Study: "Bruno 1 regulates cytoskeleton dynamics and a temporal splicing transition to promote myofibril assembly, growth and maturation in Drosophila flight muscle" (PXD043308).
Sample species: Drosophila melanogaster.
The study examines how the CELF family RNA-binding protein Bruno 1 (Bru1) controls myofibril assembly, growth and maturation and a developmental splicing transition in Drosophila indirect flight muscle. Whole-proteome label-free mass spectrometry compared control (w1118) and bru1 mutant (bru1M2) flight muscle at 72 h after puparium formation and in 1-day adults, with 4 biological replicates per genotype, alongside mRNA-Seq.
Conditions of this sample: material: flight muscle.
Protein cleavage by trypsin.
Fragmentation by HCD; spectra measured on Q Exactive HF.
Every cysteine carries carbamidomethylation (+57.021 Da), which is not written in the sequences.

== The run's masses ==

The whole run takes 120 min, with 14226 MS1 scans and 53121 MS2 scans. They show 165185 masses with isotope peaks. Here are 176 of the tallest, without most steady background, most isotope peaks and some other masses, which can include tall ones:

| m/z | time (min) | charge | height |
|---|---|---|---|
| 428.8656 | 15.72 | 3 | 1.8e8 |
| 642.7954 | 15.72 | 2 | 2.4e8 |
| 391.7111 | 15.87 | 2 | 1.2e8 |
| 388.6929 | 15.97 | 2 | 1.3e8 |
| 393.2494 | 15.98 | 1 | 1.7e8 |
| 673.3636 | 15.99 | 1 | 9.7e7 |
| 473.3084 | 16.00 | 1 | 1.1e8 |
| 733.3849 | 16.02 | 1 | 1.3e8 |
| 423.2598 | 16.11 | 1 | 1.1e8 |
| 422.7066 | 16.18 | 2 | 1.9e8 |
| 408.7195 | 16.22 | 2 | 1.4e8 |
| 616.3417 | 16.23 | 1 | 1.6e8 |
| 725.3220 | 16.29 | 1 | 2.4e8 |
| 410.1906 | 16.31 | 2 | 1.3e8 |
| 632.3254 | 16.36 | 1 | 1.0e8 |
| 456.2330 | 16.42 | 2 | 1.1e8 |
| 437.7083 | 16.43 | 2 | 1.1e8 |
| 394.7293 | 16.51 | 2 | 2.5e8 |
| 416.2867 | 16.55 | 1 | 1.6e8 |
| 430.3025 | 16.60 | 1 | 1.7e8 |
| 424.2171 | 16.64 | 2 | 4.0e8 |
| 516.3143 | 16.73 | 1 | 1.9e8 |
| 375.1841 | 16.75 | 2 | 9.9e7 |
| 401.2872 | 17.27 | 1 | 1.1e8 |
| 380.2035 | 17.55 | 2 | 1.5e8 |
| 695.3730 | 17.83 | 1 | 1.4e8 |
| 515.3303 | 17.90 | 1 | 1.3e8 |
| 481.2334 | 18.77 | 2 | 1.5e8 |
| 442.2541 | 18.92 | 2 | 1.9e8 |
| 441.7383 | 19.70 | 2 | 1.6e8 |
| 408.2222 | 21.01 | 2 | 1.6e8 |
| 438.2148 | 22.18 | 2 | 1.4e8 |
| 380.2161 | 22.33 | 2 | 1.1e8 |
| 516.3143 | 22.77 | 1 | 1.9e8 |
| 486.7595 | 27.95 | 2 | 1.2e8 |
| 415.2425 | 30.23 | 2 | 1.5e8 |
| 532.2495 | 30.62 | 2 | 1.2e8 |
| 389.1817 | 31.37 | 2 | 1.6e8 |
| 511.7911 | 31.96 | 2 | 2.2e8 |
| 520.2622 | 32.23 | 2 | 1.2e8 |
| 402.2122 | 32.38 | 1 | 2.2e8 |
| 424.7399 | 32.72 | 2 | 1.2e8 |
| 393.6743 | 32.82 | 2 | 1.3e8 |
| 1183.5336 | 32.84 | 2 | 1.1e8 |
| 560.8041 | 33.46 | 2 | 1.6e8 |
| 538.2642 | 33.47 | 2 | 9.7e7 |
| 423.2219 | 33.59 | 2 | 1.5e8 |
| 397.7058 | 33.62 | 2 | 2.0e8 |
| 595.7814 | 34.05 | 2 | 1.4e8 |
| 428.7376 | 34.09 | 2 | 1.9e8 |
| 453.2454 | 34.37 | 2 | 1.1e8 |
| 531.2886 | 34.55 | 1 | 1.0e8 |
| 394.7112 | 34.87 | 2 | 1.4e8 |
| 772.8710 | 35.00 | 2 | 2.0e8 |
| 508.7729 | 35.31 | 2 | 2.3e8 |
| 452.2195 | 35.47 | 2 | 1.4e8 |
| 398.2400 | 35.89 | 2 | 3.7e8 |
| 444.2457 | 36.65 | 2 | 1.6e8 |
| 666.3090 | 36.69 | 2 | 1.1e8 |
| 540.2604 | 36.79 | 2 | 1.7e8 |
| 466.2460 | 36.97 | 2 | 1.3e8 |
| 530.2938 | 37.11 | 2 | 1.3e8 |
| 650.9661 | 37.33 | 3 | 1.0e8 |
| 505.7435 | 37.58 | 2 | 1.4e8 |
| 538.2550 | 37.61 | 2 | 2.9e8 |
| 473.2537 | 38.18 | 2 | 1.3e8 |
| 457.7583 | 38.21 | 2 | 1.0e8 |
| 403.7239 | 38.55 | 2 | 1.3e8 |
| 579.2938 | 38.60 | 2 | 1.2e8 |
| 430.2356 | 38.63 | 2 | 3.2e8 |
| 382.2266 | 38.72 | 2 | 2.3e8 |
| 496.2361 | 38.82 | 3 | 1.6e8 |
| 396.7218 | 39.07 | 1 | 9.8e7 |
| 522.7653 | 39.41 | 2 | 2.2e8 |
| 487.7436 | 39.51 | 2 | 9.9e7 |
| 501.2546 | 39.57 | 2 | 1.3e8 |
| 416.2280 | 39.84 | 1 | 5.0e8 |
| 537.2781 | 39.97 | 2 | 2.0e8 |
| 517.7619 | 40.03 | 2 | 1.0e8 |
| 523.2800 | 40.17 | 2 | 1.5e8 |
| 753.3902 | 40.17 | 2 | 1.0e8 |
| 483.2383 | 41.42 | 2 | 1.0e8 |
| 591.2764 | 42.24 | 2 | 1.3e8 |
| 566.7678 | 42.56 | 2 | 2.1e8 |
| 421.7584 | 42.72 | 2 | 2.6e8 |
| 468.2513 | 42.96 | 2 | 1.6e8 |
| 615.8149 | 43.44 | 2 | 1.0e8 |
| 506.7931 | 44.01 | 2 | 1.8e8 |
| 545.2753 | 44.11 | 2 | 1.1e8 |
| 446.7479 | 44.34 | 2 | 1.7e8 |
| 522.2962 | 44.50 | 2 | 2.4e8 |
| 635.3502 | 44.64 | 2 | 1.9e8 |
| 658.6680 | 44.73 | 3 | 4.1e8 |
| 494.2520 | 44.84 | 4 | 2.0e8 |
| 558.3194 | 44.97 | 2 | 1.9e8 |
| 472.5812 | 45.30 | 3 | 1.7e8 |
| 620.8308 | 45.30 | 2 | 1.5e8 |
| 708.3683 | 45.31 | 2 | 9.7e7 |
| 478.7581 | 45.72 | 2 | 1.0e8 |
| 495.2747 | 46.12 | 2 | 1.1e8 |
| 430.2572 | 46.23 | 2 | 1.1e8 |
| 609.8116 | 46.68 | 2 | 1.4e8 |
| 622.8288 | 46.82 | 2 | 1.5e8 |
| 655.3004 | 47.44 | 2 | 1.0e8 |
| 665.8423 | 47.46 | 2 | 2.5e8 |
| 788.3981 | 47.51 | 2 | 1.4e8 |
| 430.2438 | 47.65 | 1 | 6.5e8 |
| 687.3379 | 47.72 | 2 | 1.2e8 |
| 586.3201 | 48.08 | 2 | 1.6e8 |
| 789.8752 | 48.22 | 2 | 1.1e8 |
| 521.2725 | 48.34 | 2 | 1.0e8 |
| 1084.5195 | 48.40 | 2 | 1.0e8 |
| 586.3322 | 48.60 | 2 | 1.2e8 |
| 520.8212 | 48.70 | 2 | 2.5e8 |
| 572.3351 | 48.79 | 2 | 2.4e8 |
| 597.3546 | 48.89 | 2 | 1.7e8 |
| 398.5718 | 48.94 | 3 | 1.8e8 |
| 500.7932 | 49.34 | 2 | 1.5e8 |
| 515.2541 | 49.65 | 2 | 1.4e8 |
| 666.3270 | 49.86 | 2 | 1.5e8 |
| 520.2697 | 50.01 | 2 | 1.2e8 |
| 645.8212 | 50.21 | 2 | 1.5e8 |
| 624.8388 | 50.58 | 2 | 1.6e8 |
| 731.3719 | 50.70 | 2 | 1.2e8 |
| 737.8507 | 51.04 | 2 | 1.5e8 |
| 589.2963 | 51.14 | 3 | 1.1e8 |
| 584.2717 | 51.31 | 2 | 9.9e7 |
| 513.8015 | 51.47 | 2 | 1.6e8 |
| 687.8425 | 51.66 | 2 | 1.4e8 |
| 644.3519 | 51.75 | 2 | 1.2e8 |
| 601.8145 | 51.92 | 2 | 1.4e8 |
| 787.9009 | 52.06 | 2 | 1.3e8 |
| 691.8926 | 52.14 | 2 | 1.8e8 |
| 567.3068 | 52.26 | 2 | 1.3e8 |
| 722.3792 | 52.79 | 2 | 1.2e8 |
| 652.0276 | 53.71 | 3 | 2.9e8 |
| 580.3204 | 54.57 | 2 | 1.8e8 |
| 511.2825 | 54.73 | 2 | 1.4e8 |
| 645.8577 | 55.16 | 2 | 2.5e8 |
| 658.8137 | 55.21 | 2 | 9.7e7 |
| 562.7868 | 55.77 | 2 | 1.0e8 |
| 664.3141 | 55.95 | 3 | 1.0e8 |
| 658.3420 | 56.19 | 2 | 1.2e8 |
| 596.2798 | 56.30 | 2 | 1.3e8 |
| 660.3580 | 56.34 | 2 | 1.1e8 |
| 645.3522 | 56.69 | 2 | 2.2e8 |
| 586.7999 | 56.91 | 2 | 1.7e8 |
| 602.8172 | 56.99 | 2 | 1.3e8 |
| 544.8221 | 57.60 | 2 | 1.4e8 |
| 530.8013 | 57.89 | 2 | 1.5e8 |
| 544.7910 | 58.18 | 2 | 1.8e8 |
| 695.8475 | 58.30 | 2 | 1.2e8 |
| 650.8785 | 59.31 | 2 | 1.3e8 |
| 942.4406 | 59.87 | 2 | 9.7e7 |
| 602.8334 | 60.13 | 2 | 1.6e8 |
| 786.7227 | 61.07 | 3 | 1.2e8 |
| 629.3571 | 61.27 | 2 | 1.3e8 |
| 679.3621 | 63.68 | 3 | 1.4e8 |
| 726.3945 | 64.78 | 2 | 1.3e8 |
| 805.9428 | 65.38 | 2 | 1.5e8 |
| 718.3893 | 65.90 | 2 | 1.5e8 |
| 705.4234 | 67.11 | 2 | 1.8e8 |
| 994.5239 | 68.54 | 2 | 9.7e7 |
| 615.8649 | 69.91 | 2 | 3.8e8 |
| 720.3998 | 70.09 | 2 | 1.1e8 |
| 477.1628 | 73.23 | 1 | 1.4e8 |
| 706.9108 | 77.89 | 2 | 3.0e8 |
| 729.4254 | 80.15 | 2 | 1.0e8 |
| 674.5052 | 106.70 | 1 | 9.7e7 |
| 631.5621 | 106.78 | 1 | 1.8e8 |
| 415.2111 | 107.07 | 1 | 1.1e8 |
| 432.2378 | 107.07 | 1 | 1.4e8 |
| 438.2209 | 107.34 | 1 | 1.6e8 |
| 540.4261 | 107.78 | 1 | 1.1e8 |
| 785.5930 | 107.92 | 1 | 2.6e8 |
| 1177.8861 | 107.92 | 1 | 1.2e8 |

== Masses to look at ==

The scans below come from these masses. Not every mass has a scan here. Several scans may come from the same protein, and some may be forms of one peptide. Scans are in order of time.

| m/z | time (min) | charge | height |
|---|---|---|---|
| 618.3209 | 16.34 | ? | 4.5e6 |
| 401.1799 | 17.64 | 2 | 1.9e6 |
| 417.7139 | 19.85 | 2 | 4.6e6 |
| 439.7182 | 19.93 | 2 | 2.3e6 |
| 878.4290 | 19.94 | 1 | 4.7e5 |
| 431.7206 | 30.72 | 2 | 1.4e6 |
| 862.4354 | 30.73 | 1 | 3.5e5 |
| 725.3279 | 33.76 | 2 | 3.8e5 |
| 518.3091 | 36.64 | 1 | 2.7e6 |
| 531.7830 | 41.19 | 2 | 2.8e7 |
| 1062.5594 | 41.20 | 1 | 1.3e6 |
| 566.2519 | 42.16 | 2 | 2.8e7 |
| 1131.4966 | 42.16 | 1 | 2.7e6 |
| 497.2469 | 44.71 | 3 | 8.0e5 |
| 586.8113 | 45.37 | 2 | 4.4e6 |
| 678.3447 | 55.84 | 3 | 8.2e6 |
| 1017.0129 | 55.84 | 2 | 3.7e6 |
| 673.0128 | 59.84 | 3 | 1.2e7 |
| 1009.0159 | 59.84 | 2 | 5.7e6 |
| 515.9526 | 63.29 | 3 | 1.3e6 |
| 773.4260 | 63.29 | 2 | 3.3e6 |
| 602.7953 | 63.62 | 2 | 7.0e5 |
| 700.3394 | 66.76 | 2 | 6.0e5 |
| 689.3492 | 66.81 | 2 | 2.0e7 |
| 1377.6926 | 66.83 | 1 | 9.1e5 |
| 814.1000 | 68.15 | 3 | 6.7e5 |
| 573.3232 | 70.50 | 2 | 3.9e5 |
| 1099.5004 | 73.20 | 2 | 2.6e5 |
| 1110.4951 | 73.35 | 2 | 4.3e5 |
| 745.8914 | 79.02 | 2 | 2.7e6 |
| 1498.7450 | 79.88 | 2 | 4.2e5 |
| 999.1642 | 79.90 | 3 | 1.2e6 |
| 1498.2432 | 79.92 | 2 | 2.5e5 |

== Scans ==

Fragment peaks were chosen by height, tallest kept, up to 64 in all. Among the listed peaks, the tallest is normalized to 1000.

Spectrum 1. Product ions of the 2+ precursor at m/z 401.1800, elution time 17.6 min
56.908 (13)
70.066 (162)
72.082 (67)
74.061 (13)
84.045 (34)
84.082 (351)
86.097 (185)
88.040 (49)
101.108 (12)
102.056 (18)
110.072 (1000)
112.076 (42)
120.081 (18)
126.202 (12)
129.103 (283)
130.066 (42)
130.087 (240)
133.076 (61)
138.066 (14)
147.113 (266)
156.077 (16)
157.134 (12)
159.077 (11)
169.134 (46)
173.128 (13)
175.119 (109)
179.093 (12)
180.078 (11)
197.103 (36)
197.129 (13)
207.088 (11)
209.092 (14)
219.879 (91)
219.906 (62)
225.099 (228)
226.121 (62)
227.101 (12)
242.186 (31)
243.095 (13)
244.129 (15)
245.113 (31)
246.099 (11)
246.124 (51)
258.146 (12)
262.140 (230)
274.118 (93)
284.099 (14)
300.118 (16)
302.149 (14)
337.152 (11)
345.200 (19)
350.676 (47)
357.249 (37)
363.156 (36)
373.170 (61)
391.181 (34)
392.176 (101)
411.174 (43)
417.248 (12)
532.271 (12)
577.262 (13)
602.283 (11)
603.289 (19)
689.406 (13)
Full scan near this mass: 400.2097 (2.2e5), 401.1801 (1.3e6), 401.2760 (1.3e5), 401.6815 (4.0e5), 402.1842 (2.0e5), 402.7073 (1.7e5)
First choice: unknown

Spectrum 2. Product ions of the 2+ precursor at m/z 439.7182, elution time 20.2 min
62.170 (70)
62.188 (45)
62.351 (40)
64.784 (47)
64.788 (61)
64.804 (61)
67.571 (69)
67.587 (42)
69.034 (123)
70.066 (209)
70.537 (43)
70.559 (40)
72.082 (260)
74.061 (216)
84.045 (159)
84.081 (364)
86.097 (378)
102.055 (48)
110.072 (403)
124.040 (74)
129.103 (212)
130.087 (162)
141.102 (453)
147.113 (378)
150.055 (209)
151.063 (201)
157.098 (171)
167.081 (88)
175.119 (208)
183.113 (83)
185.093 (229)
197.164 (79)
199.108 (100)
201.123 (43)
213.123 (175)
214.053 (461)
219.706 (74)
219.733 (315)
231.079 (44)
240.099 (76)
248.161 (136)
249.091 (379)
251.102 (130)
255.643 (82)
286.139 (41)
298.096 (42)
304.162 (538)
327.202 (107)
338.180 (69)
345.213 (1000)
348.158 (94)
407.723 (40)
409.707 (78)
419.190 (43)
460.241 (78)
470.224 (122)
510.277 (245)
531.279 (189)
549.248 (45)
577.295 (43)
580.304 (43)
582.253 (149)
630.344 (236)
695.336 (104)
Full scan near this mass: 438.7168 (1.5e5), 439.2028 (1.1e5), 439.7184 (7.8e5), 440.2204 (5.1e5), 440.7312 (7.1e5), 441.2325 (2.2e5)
First choice: TM[+15.9949]VADPTK, firm
From: Peroxiredoxin 2 (Prx2, Q9V3P0)
Peak annotations:
147.113	y1
248.161	y2
345.213	y3
460.241	y4
531.279	y5
630.344	y6
249.091	b2
348.158	b3
129.103	y1-H2O
130.087	y1-NH3
327.202	y3-H2O
185.093	b2-CH4SO
231.079	b2-H2O
470.224	b5-CH4SO
74.061	a1
286.139	internal-VAD
70.066	imm(P)
72.082	imm(V)
84.081	imm(K-NH3)

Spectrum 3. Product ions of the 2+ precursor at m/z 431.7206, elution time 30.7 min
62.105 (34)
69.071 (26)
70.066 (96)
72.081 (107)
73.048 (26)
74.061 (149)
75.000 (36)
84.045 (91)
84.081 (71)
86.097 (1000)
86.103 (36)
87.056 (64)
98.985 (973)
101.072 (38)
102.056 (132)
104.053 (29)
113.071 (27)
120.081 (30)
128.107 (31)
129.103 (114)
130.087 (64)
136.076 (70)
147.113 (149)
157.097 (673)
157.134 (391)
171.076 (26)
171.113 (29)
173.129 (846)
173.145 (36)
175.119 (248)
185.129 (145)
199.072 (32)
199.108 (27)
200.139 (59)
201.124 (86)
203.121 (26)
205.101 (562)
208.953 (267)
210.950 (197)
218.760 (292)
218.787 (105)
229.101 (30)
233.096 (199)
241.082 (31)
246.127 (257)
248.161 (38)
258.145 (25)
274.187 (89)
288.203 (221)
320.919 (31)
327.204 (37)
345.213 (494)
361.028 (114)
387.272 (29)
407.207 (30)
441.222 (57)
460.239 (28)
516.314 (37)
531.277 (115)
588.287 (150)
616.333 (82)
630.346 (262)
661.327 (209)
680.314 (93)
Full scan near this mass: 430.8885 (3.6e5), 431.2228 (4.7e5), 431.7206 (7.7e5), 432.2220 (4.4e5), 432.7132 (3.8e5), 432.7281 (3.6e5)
Relative to scan 2, the neutral mass is about 16.00 Da lighter. Shared peaks include scan 2's y1, y2, y3, y4, y5 and y6. Shifted by that mass: that scan's b2 to 233.096.
First choice: TMVADPTK, firm
From: Peroxiredoxin 2 (Prx2, Q9V3P0)
Peak annotations:
147.113	y1
248.161	y2
345.213	y3
460.239	y4
531.277	y5
630.346	y6
233.096	b2
129.103	y1-H2O
130.087	y1-NH3
327.204	y3-H2O
74.061	a1
205.101	a2
70.066	imm(P)
72.081	imm(V)
84.081	imm(K-NH3)
104.053	imm(M)

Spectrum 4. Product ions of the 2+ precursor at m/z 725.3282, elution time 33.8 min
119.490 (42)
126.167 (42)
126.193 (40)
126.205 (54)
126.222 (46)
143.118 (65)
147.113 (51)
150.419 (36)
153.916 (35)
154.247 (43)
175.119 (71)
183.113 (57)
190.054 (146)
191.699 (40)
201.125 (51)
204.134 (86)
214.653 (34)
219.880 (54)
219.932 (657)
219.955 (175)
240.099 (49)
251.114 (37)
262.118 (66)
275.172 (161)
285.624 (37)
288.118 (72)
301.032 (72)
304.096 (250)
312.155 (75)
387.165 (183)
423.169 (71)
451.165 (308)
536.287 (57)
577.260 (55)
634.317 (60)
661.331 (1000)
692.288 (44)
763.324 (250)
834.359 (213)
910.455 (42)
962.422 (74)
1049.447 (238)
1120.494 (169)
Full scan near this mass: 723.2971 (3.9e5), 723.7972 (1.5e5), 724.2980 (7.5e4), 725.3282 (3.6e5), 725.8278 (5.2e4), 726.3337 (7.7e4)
First choice: not identified

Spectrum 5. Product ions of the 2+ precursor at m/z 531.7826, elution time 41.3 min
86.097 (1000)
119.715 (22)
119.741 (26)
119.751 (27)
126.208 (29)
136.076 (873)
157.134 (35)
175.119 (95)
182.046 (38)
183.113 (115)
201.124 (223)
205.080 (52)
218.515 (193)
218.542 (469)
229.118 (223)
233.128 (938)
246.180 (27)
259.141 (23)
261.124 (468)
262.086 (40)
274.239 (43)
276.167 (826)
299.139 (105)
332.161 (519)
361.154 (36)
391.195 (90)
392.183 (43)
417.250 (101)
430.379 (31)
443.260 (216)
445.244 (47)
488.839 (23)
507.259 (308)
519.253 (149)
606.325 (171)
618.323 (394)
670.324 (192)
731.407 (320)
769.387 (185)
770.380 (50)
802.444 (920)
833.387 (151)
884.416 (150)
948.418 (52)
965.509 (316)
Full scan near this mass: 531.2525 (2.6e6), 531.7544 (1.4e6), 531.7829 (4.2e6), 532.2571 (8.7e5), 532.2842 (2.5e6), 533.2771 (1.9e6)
First choice: PYAIVQDTR, firm
From: Eukaryotic translation elongation factor 2 (eEF2, P13060)
Peak annotations:
175.119	y1
276.167	y2
391.195	y3
519.253	y4
618.323	y5
731.407	y6
802.444	y7
965.509	y8
261.124	b2
332.161	b3
445.244	b4
259.141	y2-NH3
769.387	b7-H2O
770.380	b7-NH3
233.128	a2
417.250	a4
86.097	imm(L/I)
136.076	imm(Y)

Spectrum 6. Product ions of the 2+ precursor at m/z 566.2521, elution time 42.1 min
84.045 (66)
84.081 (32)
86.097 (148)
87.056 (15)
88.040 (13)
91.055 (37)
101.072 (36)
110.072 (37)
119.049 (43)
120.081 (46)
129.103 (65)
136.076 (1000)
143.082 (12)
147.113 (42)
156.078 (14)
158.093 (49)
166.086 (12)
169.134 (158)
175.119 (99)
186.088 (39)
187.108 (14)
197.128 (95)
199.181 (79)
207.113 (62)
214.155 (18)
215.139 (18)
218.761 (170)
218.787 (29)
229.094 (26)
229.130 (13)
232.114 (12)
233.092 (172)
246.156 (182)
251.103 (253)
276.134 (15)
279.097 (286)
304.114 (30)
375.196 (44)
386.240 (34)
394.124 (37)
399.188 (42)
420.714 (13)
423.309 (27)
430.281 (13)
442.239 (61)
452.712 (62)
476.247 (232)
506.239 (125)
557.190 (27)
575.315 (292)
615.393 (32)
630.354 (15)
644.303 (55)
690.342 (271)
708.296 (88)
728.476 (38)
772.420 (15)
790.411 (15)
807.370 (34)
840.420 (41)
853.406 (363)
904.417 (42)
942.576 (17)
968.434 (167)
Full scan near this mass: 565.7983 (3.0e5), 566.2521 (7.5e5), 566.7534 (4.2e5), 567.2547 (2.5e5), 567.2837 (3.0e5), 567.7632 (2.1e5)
First choice: YDYDVTEAR, firm
From: Eukaryotic translation elongation factor 2 (eEF2, P13060)
Peak annotations:
175.119	y1
246.156	y2
375.196	y3
476.247	y4
575.315	y5
690.342	y6
853.406	y7
968.434	y8
279.097	b2
557.190	b4
158.093	y1-NH3
229.130	y2-NH3
251.103	a2
394.124	internal-DYD
84.045	imm(E-H2O)
88.040	imm(D)
136.076	imm(Y)

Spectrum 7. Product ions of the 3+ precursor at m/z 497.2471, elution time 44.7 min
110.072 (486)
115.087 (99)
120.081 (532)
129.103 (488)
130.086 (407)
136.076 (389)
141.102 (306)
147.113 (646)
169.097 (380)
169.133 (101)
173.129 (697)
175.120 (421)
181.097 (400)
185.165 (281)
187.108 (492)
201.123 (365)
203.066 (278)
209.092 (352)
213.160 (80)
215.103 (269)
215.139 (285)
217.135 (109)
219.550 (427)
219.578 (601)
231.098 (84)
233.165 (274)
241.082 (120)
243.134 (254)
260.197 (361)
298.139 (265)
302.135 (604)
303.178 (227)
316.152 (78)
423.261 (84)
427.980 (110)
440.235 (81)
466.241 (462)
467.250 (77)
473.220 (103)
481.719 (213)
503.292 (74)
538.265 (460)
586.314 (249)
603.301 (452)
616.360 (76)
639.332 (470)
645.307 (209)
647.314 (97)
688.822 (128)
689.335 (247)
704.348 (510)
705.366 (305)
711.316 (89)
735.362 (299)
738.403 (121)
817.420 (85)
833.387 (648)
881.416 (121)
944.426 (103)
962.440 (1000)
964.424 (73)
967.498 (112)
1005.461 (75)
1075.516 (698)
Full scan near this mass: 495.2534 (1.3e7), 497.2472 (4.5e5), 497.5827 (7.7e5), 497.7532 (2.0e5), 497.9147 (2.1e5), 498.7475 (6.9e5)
First choice: ISDVLEETHYQR, firm
From: cGMP-dependent protein kinase, isozyme 2 forms cD4/T1/T3A/T3B (for, Q03043)
Peak annotations:
175.120	y1
303.178	y2
466.241	y3
603.301	y4
704.348	y5
833.387	y6
962.440	y7
481.719	y7++
1075.516	y8
538.265	y8++
645.307	y10++
688.822	y11++
201.123	b2
316.152	b3
944.426	y7-H2O
298.139	b3-H2O
639.332	b6-H2O
173.129	a2
185.165	internal-VL-CO
187.108	internal-DV-CO
203.066	internal-SD
213.160	internal-VL
215.103	internal-DV
215.139	internal-LE-CO
231.098	internal-ET
243.134	internal-LE
302.135	internal-SDV
110.072	imm(H)
136.076	imm(Y)

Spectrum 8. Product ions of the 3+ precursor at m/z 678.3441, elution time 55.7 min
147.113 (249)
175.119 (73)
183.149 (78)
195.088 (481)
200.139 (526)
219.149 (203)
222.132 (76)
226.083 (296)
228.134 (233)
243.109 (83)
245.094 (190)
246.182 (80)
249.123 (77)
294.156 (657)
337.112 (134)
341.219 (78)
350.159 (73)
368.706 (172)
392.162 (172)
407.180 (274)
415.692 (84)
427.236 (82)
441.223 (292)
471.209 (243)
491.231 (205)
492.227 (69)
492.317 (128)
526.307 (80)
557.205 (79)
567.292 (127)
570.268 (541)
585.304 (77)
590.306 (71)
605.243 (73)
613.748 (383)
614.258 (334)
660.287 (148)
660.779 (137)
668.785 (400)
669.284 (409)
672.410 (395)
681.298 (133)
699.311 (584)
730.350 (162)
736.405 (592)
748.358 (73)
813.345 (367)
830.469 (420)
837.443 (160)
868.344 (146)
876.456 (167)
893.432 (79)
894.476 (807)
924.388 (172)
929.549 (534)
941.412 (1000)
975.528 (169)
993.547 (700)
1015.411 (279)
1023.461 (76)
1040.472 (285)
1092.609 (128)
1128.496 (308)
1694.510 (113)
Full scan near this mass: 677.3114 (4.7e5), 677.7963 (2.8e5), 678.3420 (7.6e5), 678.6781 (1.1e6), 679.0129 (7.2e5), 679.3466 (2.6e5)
First choice: GHVFEENQVVGTPM[+15.9949]FVVK, firm
From: Eukaryotic translation elongation factor 2 (eEF2, P13060)
Peak annotations:
147.113	y1
246.182	y2
492.317	y4
736.405	y6
368.706	y6++
894.476	y8
993.547	y9
1092.609	y10
195.088	b2
294.156	b3
441.223	b4
570.268	b5
699.311	b6
350.159	b6++
813.345	b7
407.180	b7++
941.412	b8
471.209	b8++
1040.472	b9
672.410	y6-CH4SO
876.456	y8-H2O
929.549	y9-CH4SO
975.528	y9-H2O
681.298	b6-H2O
924.388	b8-NH3
1023.461	b9-NH3
200.139	internal-QV-CO
228.134	internal-QV
243.109	internal-NQ
245.094	internal-PM[+15.9949]
392.162	internal-PM[+15.9949]F
491.231	internal-PM[+15.9949]FV

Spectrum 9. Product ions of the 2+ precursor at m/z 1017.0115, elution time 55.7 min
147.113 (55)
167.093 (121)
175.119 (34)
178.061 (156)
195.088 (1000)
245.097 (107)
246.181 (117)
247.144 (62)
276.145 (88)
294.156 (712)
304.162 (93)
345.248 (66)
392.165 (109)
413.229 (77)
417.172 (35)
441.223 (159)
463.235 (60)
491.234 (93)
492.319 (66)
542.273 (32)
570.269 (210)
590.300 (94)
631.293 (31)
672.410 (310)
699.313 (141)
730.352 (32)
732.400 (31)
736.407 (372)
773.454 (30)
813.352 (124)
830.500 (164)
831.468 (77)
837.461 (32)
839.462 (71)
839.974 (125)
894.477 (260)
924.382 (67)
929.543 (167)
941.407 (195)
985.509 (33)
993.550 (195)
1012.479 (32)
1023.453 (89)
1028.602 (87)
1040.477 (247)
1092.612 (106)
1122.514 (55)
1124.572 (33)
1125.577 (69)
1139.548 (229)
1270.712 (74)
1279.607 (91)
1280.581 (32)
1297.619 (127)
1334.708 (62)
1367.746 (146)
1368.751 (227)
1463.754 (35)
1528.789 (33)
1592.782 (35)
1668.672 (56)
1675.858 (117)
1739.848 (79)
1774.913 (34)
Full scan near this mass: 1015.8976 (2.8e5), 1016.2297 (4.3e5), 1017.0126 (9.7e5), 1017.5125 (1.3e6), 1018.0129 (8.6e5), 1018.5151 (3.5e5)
Same neutral mass as scan 8, at another charge and at about the same time. Recurring here: scan 8's b9, y1, y2, y4, y6, y8, y9 and y10.
First choice: GHVFEENQVVGTPM[+15.9949]FVVK, firm
From: Eukaryotic translation elongation factor 2 (eEF2, P13060)
Peak annotations:
147.113	y1
246.181	y2
345.248	y3
492.319	y4
736.407	y6
837.461	y7
894.477	y8
993.550	y9
1092.612	y10
1334.708	y12
1463.754	y13
1592.782	y14
1739.848	y15
195.088	b2
294.156	b3
441.223	b4
570.269	b5
699.313	b6
813.352	b7
941.407	b8
1040.477	b9
1139.548	b10
1297.619	b12
672.410	y6-CH4SO
773.454	y7-CH4SO
929.543	y9-CH4SO
1270.712	y12-CH4SO
1675.858	y15-CH4SO
276.145	b3-H2O
924.382	b8-NH3
1023.453	b9-NH3
1122.514	b10-NH3
1279.607	b12-H2O
1280.581	b12-NH3
167.093	a2
413.229	a4
542.273	a5
1012.479	a9
245.097	internal-PM[+15.9949]
247.144	internal-VF
392.165	internal-PM[+15.9949]F
491.234	internal-PM[+15.9949]FV
590.300	internal-PM[+15.9949]FVV

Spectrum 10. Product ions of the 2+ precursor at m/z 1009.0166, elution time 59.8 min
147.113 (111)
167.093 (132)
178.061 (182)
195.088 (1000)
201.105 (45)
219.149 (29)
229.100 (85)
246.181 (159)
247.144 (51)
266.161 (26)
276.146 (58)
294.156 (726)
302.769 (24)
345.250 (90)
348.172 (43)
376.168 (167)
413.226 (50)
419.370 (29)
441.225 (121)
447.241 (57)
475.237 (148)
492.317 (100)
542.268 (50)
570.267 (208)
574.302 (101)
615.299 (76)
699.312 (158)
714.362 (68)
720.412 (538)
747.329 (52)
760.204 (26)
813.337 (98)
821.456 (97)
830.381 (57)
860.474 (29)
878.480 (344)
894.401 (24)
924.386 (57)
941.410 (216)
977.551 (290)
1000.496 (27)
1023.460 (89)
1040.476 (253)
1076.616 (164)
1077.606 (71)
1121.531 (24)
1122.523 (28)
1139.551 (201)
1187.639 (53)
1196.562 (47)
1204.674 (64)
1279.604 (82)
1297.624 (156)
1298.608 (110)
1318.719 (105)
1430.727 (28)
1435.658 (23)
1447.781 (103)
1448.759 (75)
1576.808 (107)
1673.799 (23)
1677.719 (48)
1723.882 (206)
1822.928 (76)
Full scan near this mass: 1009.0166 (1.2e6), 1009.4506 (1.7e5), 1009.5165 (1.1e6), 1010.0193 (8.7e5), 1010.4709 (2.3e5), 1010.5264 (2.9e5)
Compared with scan 9, the neutral mass is about 15.99 Da lighter. Recurring here: scan 9's b8, b9, b10, b12, y1, y2, y3 and y4. Shifted by that mass: that scan's y6 to 720.412, y7 to 821.456, y8 to 878.480, y9 to 977.551, y10 to 1076.616.
First choice: GHVFEENQVVGTPMFVVK, firm
From: Eukaryotic translation elongation factor 2 (eEF2, P13060)
Peak annotations:
147.113	y1
246.181	y2
345.250	y3
492.317	y4
720.412	y6
821.456	y7
878.480	y8
977.551	y9
1076.616	y10
1204.674	y11
1318.719	y12
1576.808	y14
1723.882	y15
1822.928	y16
195.088	b2
294.156	b3
441.225	b4
570.267	b5
699.312	b6
941.410	b8
1040.476	b9
1139.551	b10
1196.562	b11
1297.624	b12
860.474	y8-H2O
1187.639	y11-NH3
1430.727	y13-NH3
276.146	b3-H2O
924.386	b8-NH3
1023.460	b9-NH3
1121.531	b10-H2O
1122.523	b10-NH3
1279.604	b12-H2O
167.093	a2
266.161	a3
413.226	a4
1000.496	parent-NH3++
201.105	internal-PM-CO
219.149	internal-VF-CO
229.100	internal-PM
247.144	internal-VF
376.168	internal-PMF
475.237	internal-PMFV
574.302	internal-PMFVV

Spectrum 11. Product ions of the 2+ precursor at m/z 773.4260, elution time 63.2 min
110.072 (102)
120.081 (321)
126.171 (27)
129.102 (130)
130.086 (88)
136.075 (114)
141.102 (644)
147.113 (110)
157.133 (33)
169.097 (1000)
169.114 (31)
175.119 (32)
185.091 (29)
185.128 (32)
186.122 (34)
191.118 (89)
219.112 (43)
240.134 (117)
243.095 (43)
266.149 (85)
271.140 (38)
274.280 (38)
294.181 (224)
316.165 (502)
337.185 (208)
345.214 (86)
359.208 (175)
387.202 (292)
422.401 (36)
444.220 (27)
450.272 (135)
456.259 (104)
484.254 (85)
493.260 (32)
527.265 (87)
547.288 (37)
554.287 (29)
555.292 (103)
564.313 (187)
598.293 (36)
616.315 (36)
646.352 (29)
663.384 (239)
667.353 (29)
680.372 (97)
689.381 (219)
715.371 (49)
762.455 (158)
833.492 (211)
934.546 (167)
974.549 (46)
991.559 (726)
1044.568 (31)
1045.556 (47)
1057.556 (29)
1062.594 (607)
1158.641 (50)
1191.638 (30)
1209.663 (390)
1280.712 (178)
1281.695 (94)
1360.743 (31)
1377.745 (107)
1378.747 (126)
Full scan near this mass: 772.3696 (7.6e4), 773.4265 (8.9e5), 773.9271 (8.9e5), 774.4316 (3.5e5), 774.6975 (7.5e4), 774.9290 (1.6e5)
First choice: PAPAFAGTAVVNGVFK, firm
From: Peroxiredoxin 2 (Prx2, Q9V3P0)
Peak annotations:
147.113	y1
294.181	y2
450.272	y4
564.313	y5
663.384	y6
762.455	y7
833.492	y8
934.546	y9
991.559	y10
1062.594	y11
1209.663	y12
1280.712	y13
1377.745	y14
689.381	y14++
169.097	b2
266.149	b3
337.185	b4
484.254	b5
555.292	b6
129.102	y1-H2O
130.086	y1-NH3
547.288	y5-NH3
646.352	y6-NH3
1045.556	y11-NH3
1191.638	y12-H2O
1360.743	y14-NH3
680.372	y14-H2O++
141.102	a2
456.259	a5
191.118	internal-AF-CO
219.112	internal-AF
240.134	internal-APA
271.140	internal-VNG
316.165	internal-PAF
387.202	internal-APAF
120.081	imm(F)
1378.747	y14 isotope

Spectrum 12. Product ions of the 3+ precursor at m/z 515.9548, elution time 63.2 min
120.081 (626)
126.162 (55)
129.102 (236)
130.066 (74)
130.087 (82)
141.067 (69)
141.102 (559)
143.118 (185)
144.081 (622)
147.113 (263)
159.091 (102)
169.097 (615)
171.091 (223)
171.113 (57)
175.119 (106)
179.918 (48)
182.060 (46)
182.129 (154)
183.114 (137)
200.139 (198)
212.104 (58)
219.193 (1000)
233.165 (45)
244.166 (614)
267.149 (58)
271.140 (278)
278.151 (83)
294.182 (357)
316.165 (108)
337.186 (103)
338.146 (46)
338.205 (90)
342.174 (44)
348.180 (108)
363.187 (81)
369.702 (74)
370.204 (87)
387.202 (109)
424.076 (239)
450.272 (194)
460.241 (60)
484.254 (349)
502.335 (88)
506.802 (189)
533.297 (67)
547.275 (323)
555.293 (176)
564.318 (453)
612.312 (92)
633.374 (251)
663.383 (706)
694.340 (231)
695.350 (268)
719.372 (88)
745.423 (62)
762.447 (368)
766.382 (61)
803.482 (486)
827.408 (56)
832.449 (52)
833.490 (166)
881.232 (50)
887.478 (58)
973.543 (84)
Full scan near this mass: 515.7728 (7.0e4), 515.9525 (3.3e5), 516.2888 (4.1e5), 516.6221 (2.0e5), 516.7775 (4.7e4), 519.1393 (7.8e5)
The same neutral mass as scan 11, at another charge and at about the same time. Shared peaks include scan 11's b6, y1, y2, y4, y5, y6, y7 and y8.
First choice: PAPAFAGTAVVNGVFK, firm
From: Peroxiredoxin 2 (Prx2, Q9V3P0)
Peak annotations:
147.113	y1
294.182	y2
450.272	y4
564.318	y5
663.383	y6
762.447	y7
833.490	y8
169.097	b2
337.186	b4
484.254	b5
555.293	b6
612.312	b7
129.102	y1-H2O
130.087	y1-NH3
745.423	y7-NH3
973.543	y10-H2O
695.350	b8-H2O
766.382	b9-H2O
141.102	a2
143.118	internal-AV-CO
171.113	internal-AV
271.140	internal-VNG
316.165	internal-PAF
387.202	internal-APAF
120.081	imm(F)

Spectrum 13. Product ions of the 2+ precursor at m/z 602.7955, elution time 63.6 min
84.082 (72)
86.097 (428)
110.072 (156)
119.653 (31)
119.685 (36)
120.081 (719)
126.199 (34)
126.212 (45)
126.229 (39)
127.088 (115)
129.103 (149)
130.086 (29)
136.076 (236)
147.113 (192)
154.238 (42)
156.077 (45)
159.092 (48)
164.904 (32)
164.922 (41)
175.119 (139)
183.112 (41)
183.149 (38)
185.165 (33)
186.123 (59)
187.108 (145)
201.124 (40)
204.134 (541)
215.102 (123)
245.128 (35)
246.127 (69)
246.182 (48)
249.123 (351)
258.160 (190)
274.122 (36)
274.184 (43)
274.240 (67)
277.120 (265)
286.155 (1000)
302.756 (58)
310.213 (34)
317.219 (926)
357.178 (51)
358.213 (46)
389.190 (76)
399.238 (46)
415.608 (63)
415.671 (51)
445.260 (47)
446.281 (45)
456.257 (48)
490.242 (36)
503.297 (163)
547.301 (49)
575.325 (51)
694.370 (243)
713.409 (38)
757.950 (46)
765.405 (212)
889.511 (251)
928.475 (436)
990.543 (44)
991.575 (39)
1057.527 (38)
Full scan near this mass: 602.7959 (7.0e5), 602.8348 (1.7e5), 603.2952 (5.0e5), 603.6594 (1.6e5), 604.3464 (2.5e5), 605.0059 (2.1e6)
First choice: FEYAFCLVR, firm
From: Mitochondrial fission 1 protein (Fis1, B7YZT2)
Peak annotations:
175.119	y1
274.184	y2
547.301	y4
694.370	y5
765.405	y6
928.475	y7
1057.527	y8
277.120	b2
249.123	a2
86.097	imm(L/I)
120.081	imm(F)
136.076	imm(Y)

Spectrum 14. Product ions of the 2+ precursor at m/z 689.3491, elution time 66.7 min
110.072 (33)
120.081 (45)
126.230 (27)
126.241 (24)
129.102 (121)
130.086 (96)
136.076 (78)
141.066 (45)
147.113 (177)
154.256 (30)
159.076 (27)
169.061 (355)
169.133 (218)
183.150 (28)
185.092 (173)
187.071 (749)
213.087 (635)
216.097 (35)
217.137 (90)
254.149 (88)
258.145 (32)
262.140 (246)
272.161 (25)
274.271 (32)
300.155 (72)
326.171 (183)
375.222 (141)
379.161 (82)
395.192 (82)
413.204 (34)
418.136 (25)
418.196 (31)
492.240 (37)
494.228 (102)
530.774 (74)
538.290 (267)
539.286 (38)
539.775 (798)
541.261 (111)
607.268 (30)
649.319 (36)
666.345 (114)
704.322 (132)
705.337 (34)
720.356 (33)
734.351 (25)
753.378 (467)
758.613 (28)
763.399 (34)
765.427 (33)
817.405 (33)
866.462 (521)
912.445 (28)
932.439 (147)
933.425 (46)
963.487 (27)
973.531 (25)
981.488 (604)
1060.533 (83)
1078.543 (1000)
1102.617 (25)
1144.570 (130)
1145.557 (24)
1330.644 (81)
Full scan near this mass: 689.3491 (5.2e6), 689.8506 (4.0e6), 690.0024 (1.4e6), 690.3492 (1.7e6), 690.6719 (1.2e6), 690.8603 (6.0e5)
First choice: EGLPDLSQYLDK, firm
From: Eukaryotic translation elongation factor 2 (eEF2, P13060)
Peak annotations:
147.113	y1
262.140	y2
375.222	y3
538.290	y4
666.345	y5
753.378	y6
866.462	y7
981.488	y8
1078.543	y9
539.775	y9++
187.071	b2
300.155	b3
129.102	y1-H2O
130.086	y1-NH3
649.319	y5-NH3
963.487	y8-H2O
1060.533	y9-H2O
530.774	y9-H2O++
169.061	b2-H2O
494.228	b5-H2O
159.076	a2
272.161	a3
185.092	internal-PD-CO
213.087	internal-PD
216.097	internal-SQ
326.171	internal-LPD
379.161	internal-SQY
413.204	internal-PDLS
541.261	internal-PDLSQ
704.322	internal-PDLSQY
136.076	imm(Y)

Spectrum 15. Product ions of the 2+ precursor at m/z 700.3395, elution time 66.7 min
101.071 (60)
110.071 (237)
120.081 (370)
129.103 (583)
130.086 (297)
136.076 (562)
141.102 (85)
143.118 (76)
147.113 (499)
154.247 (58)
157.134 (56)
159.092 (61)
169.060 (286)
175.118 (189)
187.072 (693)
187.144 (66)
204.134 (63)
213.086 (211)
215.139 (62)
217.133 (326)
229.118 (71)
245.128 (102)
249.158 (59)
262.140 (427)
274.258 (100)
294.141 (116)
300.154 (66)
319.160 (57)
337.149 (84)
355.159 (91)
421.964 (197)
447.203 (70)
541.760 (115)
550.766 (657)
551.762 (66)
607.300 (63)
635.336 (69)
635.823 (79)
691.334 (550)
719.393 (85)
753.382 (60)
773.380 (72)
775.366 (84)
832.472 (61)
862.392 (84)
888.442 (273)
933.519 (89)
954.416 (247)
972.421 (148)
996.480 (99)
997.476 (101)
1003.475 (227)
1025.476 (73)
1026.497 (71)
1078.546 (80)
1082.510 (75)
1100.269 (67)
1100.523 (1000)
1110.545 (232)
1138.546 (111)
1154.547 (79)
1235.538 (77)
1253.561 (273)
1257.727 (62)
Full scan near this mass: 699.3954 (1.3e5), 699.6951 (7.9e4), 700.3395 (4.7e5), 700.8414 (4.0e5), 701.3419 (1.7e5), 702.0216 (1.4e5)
Relative to scan 14, this peptide measures about 21.98 Da heavier. Recurring here: that scan's b2, b3, y1, y2 and y6. Shifted by that mass, divided by the ion's charge: scan 14's y8 to 1003.475, y9 to 1100.523, y9++ to 550.766.
First choice: EGLPDLSQYLDK with a sodium ion in place of a proton (+21.982 Da) (unlocalised), good
From: Eukaryotic translation elongation factor 2 (eEF2, P13060)
Peak annotations:
147.113	y1
262.140	y2
753.382	y6
1003.475	y8
1100.523	y9
550.766	y9++
607.300	y10++
635.823	y11++
187.072	b2
300.154	b3
862.392	b8
1138.546	b10
1253.561	b11
129.103	y1-H2O
130.086	y1-NH3
1082.510	y9-H2O
541.760	y9-H2O++
169.060	b2-H2O
1235.538	b11-H2O
1110.545	a10
691.334	parent-H2O++
229.118	internal-LD
101.071	imm(Q)
136.076	imm(Y)

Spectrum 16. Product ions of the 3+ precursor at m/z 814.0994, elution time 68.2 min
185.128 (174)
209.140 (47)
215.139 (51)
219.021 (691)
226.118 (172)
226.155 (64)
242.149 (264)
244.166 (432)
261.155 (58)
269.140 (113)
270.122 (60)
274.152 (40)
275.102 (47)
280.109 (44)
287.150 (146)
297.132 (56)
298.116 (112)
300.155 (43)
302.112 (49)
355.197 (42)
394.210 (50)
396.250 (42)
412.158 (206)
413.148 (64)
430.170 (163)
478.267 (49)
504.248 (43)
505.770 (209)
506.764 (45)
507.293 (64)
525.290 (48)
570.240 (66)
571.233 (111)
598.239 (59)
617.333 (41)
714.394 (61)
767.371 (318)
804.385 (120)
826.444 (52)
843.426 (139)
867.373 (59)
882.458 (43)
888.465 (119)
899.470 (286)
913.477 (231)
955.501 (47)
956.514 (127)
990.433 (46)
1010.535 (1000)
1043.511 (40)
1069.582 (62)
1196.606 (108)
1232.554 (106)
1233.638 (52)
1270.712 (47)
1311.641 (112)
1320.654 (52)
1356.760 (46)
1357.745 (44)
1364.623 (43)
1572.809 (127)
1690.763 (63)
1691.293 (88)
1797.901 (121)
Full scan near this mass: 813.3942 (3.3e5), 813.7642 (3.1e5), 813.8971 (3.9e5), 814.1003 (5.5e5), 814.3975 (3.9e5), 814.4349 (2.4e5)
First choice: ALGISAEPQSESSLLLEHVSFPK with an M+1 precursor, good
From: cGMP-dependent protein kinase, isozyme 2 forms cD4/T1/T3A/T3B (for, Q03043)
Peak annotations:
244.166	y2
478.267	y4
714.394	y6
843.426	y7
956.514	y8
1356.760	y12
1572.809	y14
899.470	y16++
185.128	b2
242.149	b3
226.155	y2-H2O

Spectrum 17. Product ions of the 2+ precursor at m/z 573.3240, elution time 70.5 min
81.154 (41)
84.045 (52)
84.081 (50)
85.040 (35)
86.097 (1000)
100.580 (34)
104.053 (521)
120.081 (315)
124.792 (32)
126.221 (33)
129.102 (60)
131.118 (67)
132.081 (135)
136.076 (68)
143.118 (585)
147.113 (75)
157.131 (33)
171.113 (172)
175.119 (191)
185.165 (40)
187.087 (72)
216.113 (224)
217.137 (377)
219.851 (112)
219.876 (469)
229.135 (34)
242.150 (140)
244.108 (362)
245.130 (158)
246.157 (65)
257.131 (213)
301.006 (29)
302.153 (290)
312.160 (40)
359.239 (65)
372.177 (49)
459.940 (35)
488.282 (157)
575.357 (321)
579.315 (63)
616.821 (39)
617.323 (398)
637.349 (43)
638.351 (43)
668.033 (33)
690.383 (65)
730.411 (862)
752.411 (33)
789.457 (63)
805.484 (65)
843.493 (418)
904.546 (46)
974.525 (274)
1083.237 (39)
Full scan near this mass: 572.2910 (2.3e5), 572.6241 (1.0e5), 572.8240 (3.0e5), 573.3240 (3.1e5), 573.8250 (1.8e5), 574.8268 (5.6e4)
First choice: GIMILEELAR with an M+1 precursor, firm
From: Mitochondrial fission 1 protein (Fis1, B7YZT2)
Peak annotations:
175.119	y1
246.157	y2
359.239	y3
488.282	y4
617.323	y5
730.411	y6
843.493	y7
974.525	y8
171.113	b2
302.153	b3
143.118	a2
217.137	internal-IM-CO
245.130	internal-IM
372.177	internal-LEE
84.045	imm(E-H2O)
86.097	imm(L/I)
104.053	imm(M)

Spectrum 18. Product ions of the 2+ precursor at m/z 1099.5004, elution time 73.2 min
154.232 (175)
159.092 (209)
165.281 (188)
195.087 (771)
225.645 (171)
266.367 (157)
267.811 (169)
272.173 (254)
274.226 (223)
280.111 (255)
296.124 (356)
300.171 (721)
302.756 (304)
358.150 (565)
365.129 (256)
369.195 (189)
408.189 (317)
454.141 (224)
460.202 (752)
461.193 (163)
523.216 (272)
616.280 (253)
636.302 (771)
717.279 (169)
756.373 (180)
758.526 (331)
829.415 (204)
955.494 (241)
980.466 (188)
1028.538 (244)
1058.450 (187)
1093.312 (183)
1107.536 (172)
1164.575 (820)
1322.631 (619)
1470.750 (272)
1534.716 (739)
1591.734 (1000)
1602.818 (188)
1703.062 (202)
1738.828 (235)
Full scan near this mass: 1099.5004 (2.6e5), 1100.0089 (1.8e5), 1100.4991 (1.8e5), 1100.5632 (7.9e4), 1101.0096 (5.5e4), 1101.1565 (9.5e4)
First choice: IWCFGPDGTGPNFILDCTK, good
From: Eukaryotic translation elongation factor 2 (eEF2, P13060)
Peak annotations:
408.189	y3
523.216	y4
636.302	y5
1107.536	y9
1164.575	y10
1322.631	y12
1534.716	y14
1591.734	y15
1738.828	y16
300.171	b2
460.202	b3
272.173	a2
365.129	internal-CFG
159.092	imm(W)

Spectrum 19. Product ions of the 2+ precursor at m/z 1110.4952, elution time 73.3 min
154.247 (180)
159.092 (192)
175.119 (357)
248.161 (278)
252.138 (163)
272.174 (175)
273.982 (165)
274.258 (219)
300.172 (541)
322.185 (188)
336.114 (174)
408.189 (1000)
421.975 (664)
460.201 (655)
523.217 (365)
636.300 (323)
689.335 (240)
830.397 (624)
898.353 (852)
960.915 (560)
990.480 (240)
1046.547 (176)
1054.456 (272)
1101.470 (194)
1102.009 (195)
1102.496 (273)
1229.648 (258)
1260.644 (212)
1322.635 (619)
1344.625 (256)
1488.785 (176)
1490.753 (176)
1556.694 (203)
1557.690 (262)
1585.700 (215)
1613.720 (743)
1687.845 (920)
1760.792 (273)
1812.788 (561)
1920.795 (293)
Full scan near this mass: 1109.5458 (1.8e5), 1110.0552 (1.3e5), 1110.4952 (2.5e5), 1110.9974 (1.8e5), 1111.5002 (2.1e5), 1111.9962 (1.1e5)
Compared with scan 18, the neutral mass is about 21.99 Da heavier. The peaks in common include that scan's b2, b3, y3, y4, y5 and y12. Moved by the same mass: scan 18's y14 to 1556.694, y15 to 1613.720, y16 to 1760.792.
First choice: IWCFGPDGTGPNFILDCTK + a sodium ion in place of a proton (+21.982 Da) (site open), good
From: Eukaryotic translation elongation factor 2 (eEF2, P13060)
Peak annotations:
248.161	y2
408.189	y3
523.217	y4
636.300	y5
1322.635	y12
1556.694	y14
1613.720	y15
1760.792	y16
1920.795	y17
960.915	y17++
300.172	b2
460.201	b3
898.353	b7
1812.788	b16
272.174	a2
159.092	imm(W)
1557.690	y14 isotope

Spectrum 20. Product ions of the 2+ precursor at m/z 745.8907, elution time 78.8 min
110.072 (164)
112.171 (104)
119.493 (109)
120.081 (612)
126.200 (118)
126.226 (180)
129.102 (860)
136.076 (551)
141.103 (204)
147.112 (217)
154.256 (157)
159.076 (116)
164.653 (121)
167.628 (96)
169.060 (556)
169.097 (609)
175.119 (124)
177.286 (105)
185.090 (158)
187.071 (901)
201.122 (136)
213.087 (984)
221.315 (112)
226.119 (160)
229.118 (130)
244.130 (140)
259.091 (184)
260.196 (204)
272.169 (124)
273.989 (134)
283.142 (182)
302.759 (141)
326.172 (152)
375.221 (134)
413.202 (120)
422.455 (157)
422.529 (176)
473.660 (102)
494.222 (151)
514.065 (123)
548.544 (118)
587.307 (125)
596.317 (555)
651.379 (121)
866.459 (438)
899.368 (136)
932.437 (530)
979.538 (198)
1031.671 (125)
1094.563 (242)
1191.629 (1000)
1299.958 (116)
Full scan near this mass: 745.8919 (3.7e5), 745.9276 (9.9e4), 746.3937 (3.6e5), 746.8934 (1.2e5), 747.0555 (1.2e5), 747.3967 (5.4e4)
Relative to scan 14, this peptide measures about 113.08 Da heavier. Recurring here: scan 14's b2. Shifted by that mass: that scan's y1 to 260.196 (y2 here), y2 to 375.221 (y3 here), y4 to 651.379 (y5 here), y6 to 866.459 (y7 here), y7 to 979.538 (y8 here).
First choice: EGLPDLSQYLDKL, firm
From: Eukaryotic translation elongation factor 2 (eEF2, P13060)
Peak annotations:
260.196	y2
375.221	y3
651.379	y5
866.459	y7
979.538	y8
1094.563	y9
1191.629	y10
596.317	y10++
187.071	b2
587.307	y10-H2O++
169.060	b2-H2O
494.222	b5-H2O
159.076	a2
326.172	internal-LPD
413.202	internal-PDLS
136.076	imm(Y)

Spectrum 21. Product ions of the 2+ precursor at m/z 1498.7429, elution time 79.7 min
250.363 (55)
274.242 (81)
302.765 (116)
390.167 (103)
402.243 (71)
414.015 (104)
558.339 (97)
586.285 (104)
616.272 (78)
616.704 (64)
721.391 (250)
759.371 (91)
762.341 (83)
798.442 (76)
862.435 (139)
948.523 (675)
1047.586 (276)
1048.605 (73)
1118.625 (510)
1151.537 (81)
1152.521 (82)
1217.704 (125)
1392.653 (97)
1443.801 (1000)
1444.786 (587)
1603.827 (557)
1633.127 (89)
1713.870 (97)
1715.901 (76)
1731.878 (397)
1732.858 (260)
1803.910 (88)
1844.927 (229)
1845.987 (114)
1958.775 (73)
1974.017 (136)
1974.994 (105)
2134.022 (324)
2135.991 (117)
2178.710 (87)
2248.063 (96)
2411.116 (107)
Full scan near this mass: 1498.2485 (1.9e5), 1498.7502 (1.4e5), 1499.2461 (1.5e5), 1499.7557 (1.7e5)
First choice: LM[+15.9949]EPVYLCEIQCPEVAVGGIYGVLNR with an M+1 precursor, firm
From: Eukaryotic translation elongation factor 2 (eEF2, P13060)
Peak annotations:
402.243	y3
558.339	y5
721.391	y6
948.523	y9
1047.586	y10
1118.625	y11
1217.704	y12
1443.801	y14
1603.827	y15
1731.878	y16
1974.017	y18
2134.022	y19
390.167	b3
586.285	b5
862.435	b7
1392.653	b11
1713.870	y16-H2O
798.442	b7-CH4SO

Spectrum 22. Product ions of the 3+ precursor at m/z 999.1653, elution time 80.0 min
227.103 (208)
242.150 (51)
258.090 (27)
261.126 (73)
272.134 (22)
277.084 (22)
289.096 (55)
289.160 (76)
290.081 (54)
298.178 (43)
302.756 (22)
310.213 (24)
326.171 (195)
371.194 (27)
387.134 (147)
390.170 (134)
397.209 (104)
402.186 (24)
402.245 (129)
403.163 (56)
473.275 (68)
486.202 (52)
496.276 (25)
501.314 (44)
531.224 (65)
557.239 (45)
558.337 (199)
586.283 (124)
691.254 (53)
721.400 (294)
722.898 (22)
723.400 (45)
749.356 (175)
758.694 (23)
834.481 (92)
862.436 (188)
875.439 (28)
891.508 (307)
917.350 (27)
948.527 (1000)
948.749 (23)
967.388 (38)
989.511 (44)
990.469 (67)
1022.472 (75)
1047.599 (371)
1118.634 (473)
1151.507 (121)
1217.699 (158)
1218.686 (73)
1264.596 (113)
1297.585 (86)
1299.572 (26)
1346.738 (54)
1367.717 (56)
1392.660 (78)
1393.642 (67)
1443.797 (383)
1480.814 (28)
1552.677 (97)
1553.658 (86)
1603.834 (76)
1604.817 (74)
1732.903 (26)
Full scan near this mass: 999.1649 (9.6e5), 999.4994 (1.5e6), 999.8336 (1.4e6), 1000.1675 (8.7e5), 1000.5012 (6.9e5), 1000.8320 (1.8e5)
First choice: LM[+15.9949]EPVYLCEIQCPEVAVGGIYGVLNR, firm
From: Eukaryotic translation elongation factor 2 (eEF2, P13060)
Peak annotations:
289.160	y2
402.245	y3
501.314	y4
558.337	y5
721.400	y6
834.481	y7
891.508	y8
948.527	y9
1047.599	y10
1118.634	y11
1217.699	y12
1346.738	y13
1443.797	y14
1603.834	y15
261.126	b2
390.170	b3
586.283	b5
749.356	b6
862.436	b7
1022.472	b8
1151.507	b9
1264.596	b10
1392.660	b11
1552.677	b12
272.134	y2-NH3
326.171	b3-CH4SO
227.103	internal-EP
242.150	internal-IQ
258.090	internal-CP
277.084	internal-M[+15.9949]E
289.096	internal-QC
290.081	internal-CE
371.194	internal-EIQ
387.134	internal-CPE
397.209	internal-PEVA
403.163	internal-LCE
473.275	internal-PVYL
486.202	internal-CPEV
496.276	internal-PEVAV
531.224	internal-CEIQ

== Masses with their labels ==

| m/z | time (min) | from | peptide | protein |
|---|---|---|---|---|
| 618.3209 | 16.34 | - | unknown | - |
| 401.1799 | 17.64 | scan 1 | unknown | - |
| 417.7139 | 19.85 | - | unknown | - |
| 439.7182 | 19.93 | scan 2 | TM[+15.9949]VADPTK | Prx2 |
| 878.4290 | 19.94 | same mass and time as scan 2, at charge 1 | TM[+15.9949]VADPTK | Prx2 |
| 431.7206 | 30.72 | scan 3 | TMVADPTK | Prx2 |
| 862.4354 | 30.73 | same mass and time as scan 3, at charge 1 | TMVADPTK | Prx2 |
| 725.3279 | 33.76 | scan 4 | unknown | - |
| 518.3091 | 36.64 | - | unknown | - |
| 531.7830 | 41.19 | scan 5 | PYAIVQDTR | eEF2 |
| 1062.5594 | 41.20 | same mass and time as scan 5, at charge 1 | PYAIVQDTR | eEF2 |
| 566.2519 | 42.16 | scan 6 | YDYDVTEAR | eEF2 |
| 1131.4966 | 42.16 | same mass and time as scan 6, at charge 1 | YDYDVTEAR | eEF2 |
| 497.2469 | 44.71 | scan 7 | ISDVLEETHYQR | for |
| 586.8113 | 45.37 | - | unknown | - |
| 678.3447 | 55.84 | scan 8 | GHVFEENQVVGTPM[+15.9949]FVVK | eEF2 |
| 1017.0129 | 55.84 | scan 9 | GHVFEENQVVGTPM[+15.9949]FVVK | eEF2 |
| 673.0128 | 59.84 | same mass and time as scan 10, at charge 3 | GHVFEENQVVGTPMFVVK | eEF2 |
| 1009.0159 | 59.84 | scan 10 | GHVFEENQVVGTPMFVVK | eEF2 |
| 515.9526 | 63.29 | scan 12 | PAPAFAGTAVVNGVFK | Prx2 |
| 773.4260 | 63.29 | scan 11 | PAPAFAGTAVVNGVFK | Prx2 |
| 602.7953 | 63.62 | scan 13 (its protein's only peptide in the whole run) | FEYAFCLVR | Fis1 (rests on one peptide) |
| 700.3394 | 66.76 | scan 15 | EGLPDLSQYLDK and a sodium ion in place of a proton (+21.982 Da), position not fixed by the fragments | eEF2 |
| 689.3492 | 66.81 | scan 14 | EGLPDLSQYLDK | eEF2 |
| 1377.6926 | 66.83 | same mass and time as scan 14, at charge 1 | EGLPDLSQYLDK | eEF2 |
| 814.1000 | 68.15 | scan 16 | ALGISAEPQSESSLLLEHVSFPK with an M+1 precursor | for |
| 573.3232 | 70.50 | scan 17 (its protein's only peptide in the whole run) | GIMILEELAR with an M+1 precursor | Fis1 (rests on one peptide) |
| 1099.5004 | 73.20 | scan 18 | IWCFGPDGTGPNFILDCTK | eEF2 |
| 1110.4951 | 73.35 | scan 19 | IWCFGPDGTGPNFILDCTK with a sodium ion in place of a proton (+21.982 Da) (unlocalised) | eEF2 |
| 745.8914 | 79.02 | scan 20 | EGLPDLSQYLDKL | eEF2 |
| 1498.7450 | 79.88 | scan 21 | LM[+15.9949]EPVYLCEIQCPEVAVGGIYGVLNR with an M+1 precursor | eEF2 |
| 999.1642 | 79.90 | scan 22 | LM[+15.9949]EPVYLCEIQCPEVAVGGIYGVLNR | eEF2 |
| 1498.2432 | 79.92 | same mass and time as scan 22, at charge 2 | LM[+15.9949]EPVYLCEIQCPEVAVGGIYGVLNR | eEF2 |

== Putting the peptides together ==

- Scans 2, 3, 11 and 12: 2 peptides of Peroxiredoxin 2 (Prx2, Q9V3P0). These scans cover residues 7-22 and 178-185 of its 194 residues.
- Scans 5, 6, 8, 9, 10, 14, 15, 18, 19, 20, 21 and 22: 7 peptides of Eukaryotic translation elongation factor 2 (eEF2, P13060). These scans cover residues 625-633, 635-653, 726-751, 754-771, 817-825 and 832-844 of its 844 residues.
- Scans 7 and 16: 2 peptides of cGMP-dependent protein kinase, isozyme 2 forms cD4/T1/T3A/T3B (for, Q03043). These scans cover residues 478-500 and 650-661 of its 1088 residues.
- Scans 13 and 17: 2 peptides of Mitochondrial fission 1 protein (Fis1, B7YZT2). These scans cover residues 37-45 and 55-64 of its 154 residues.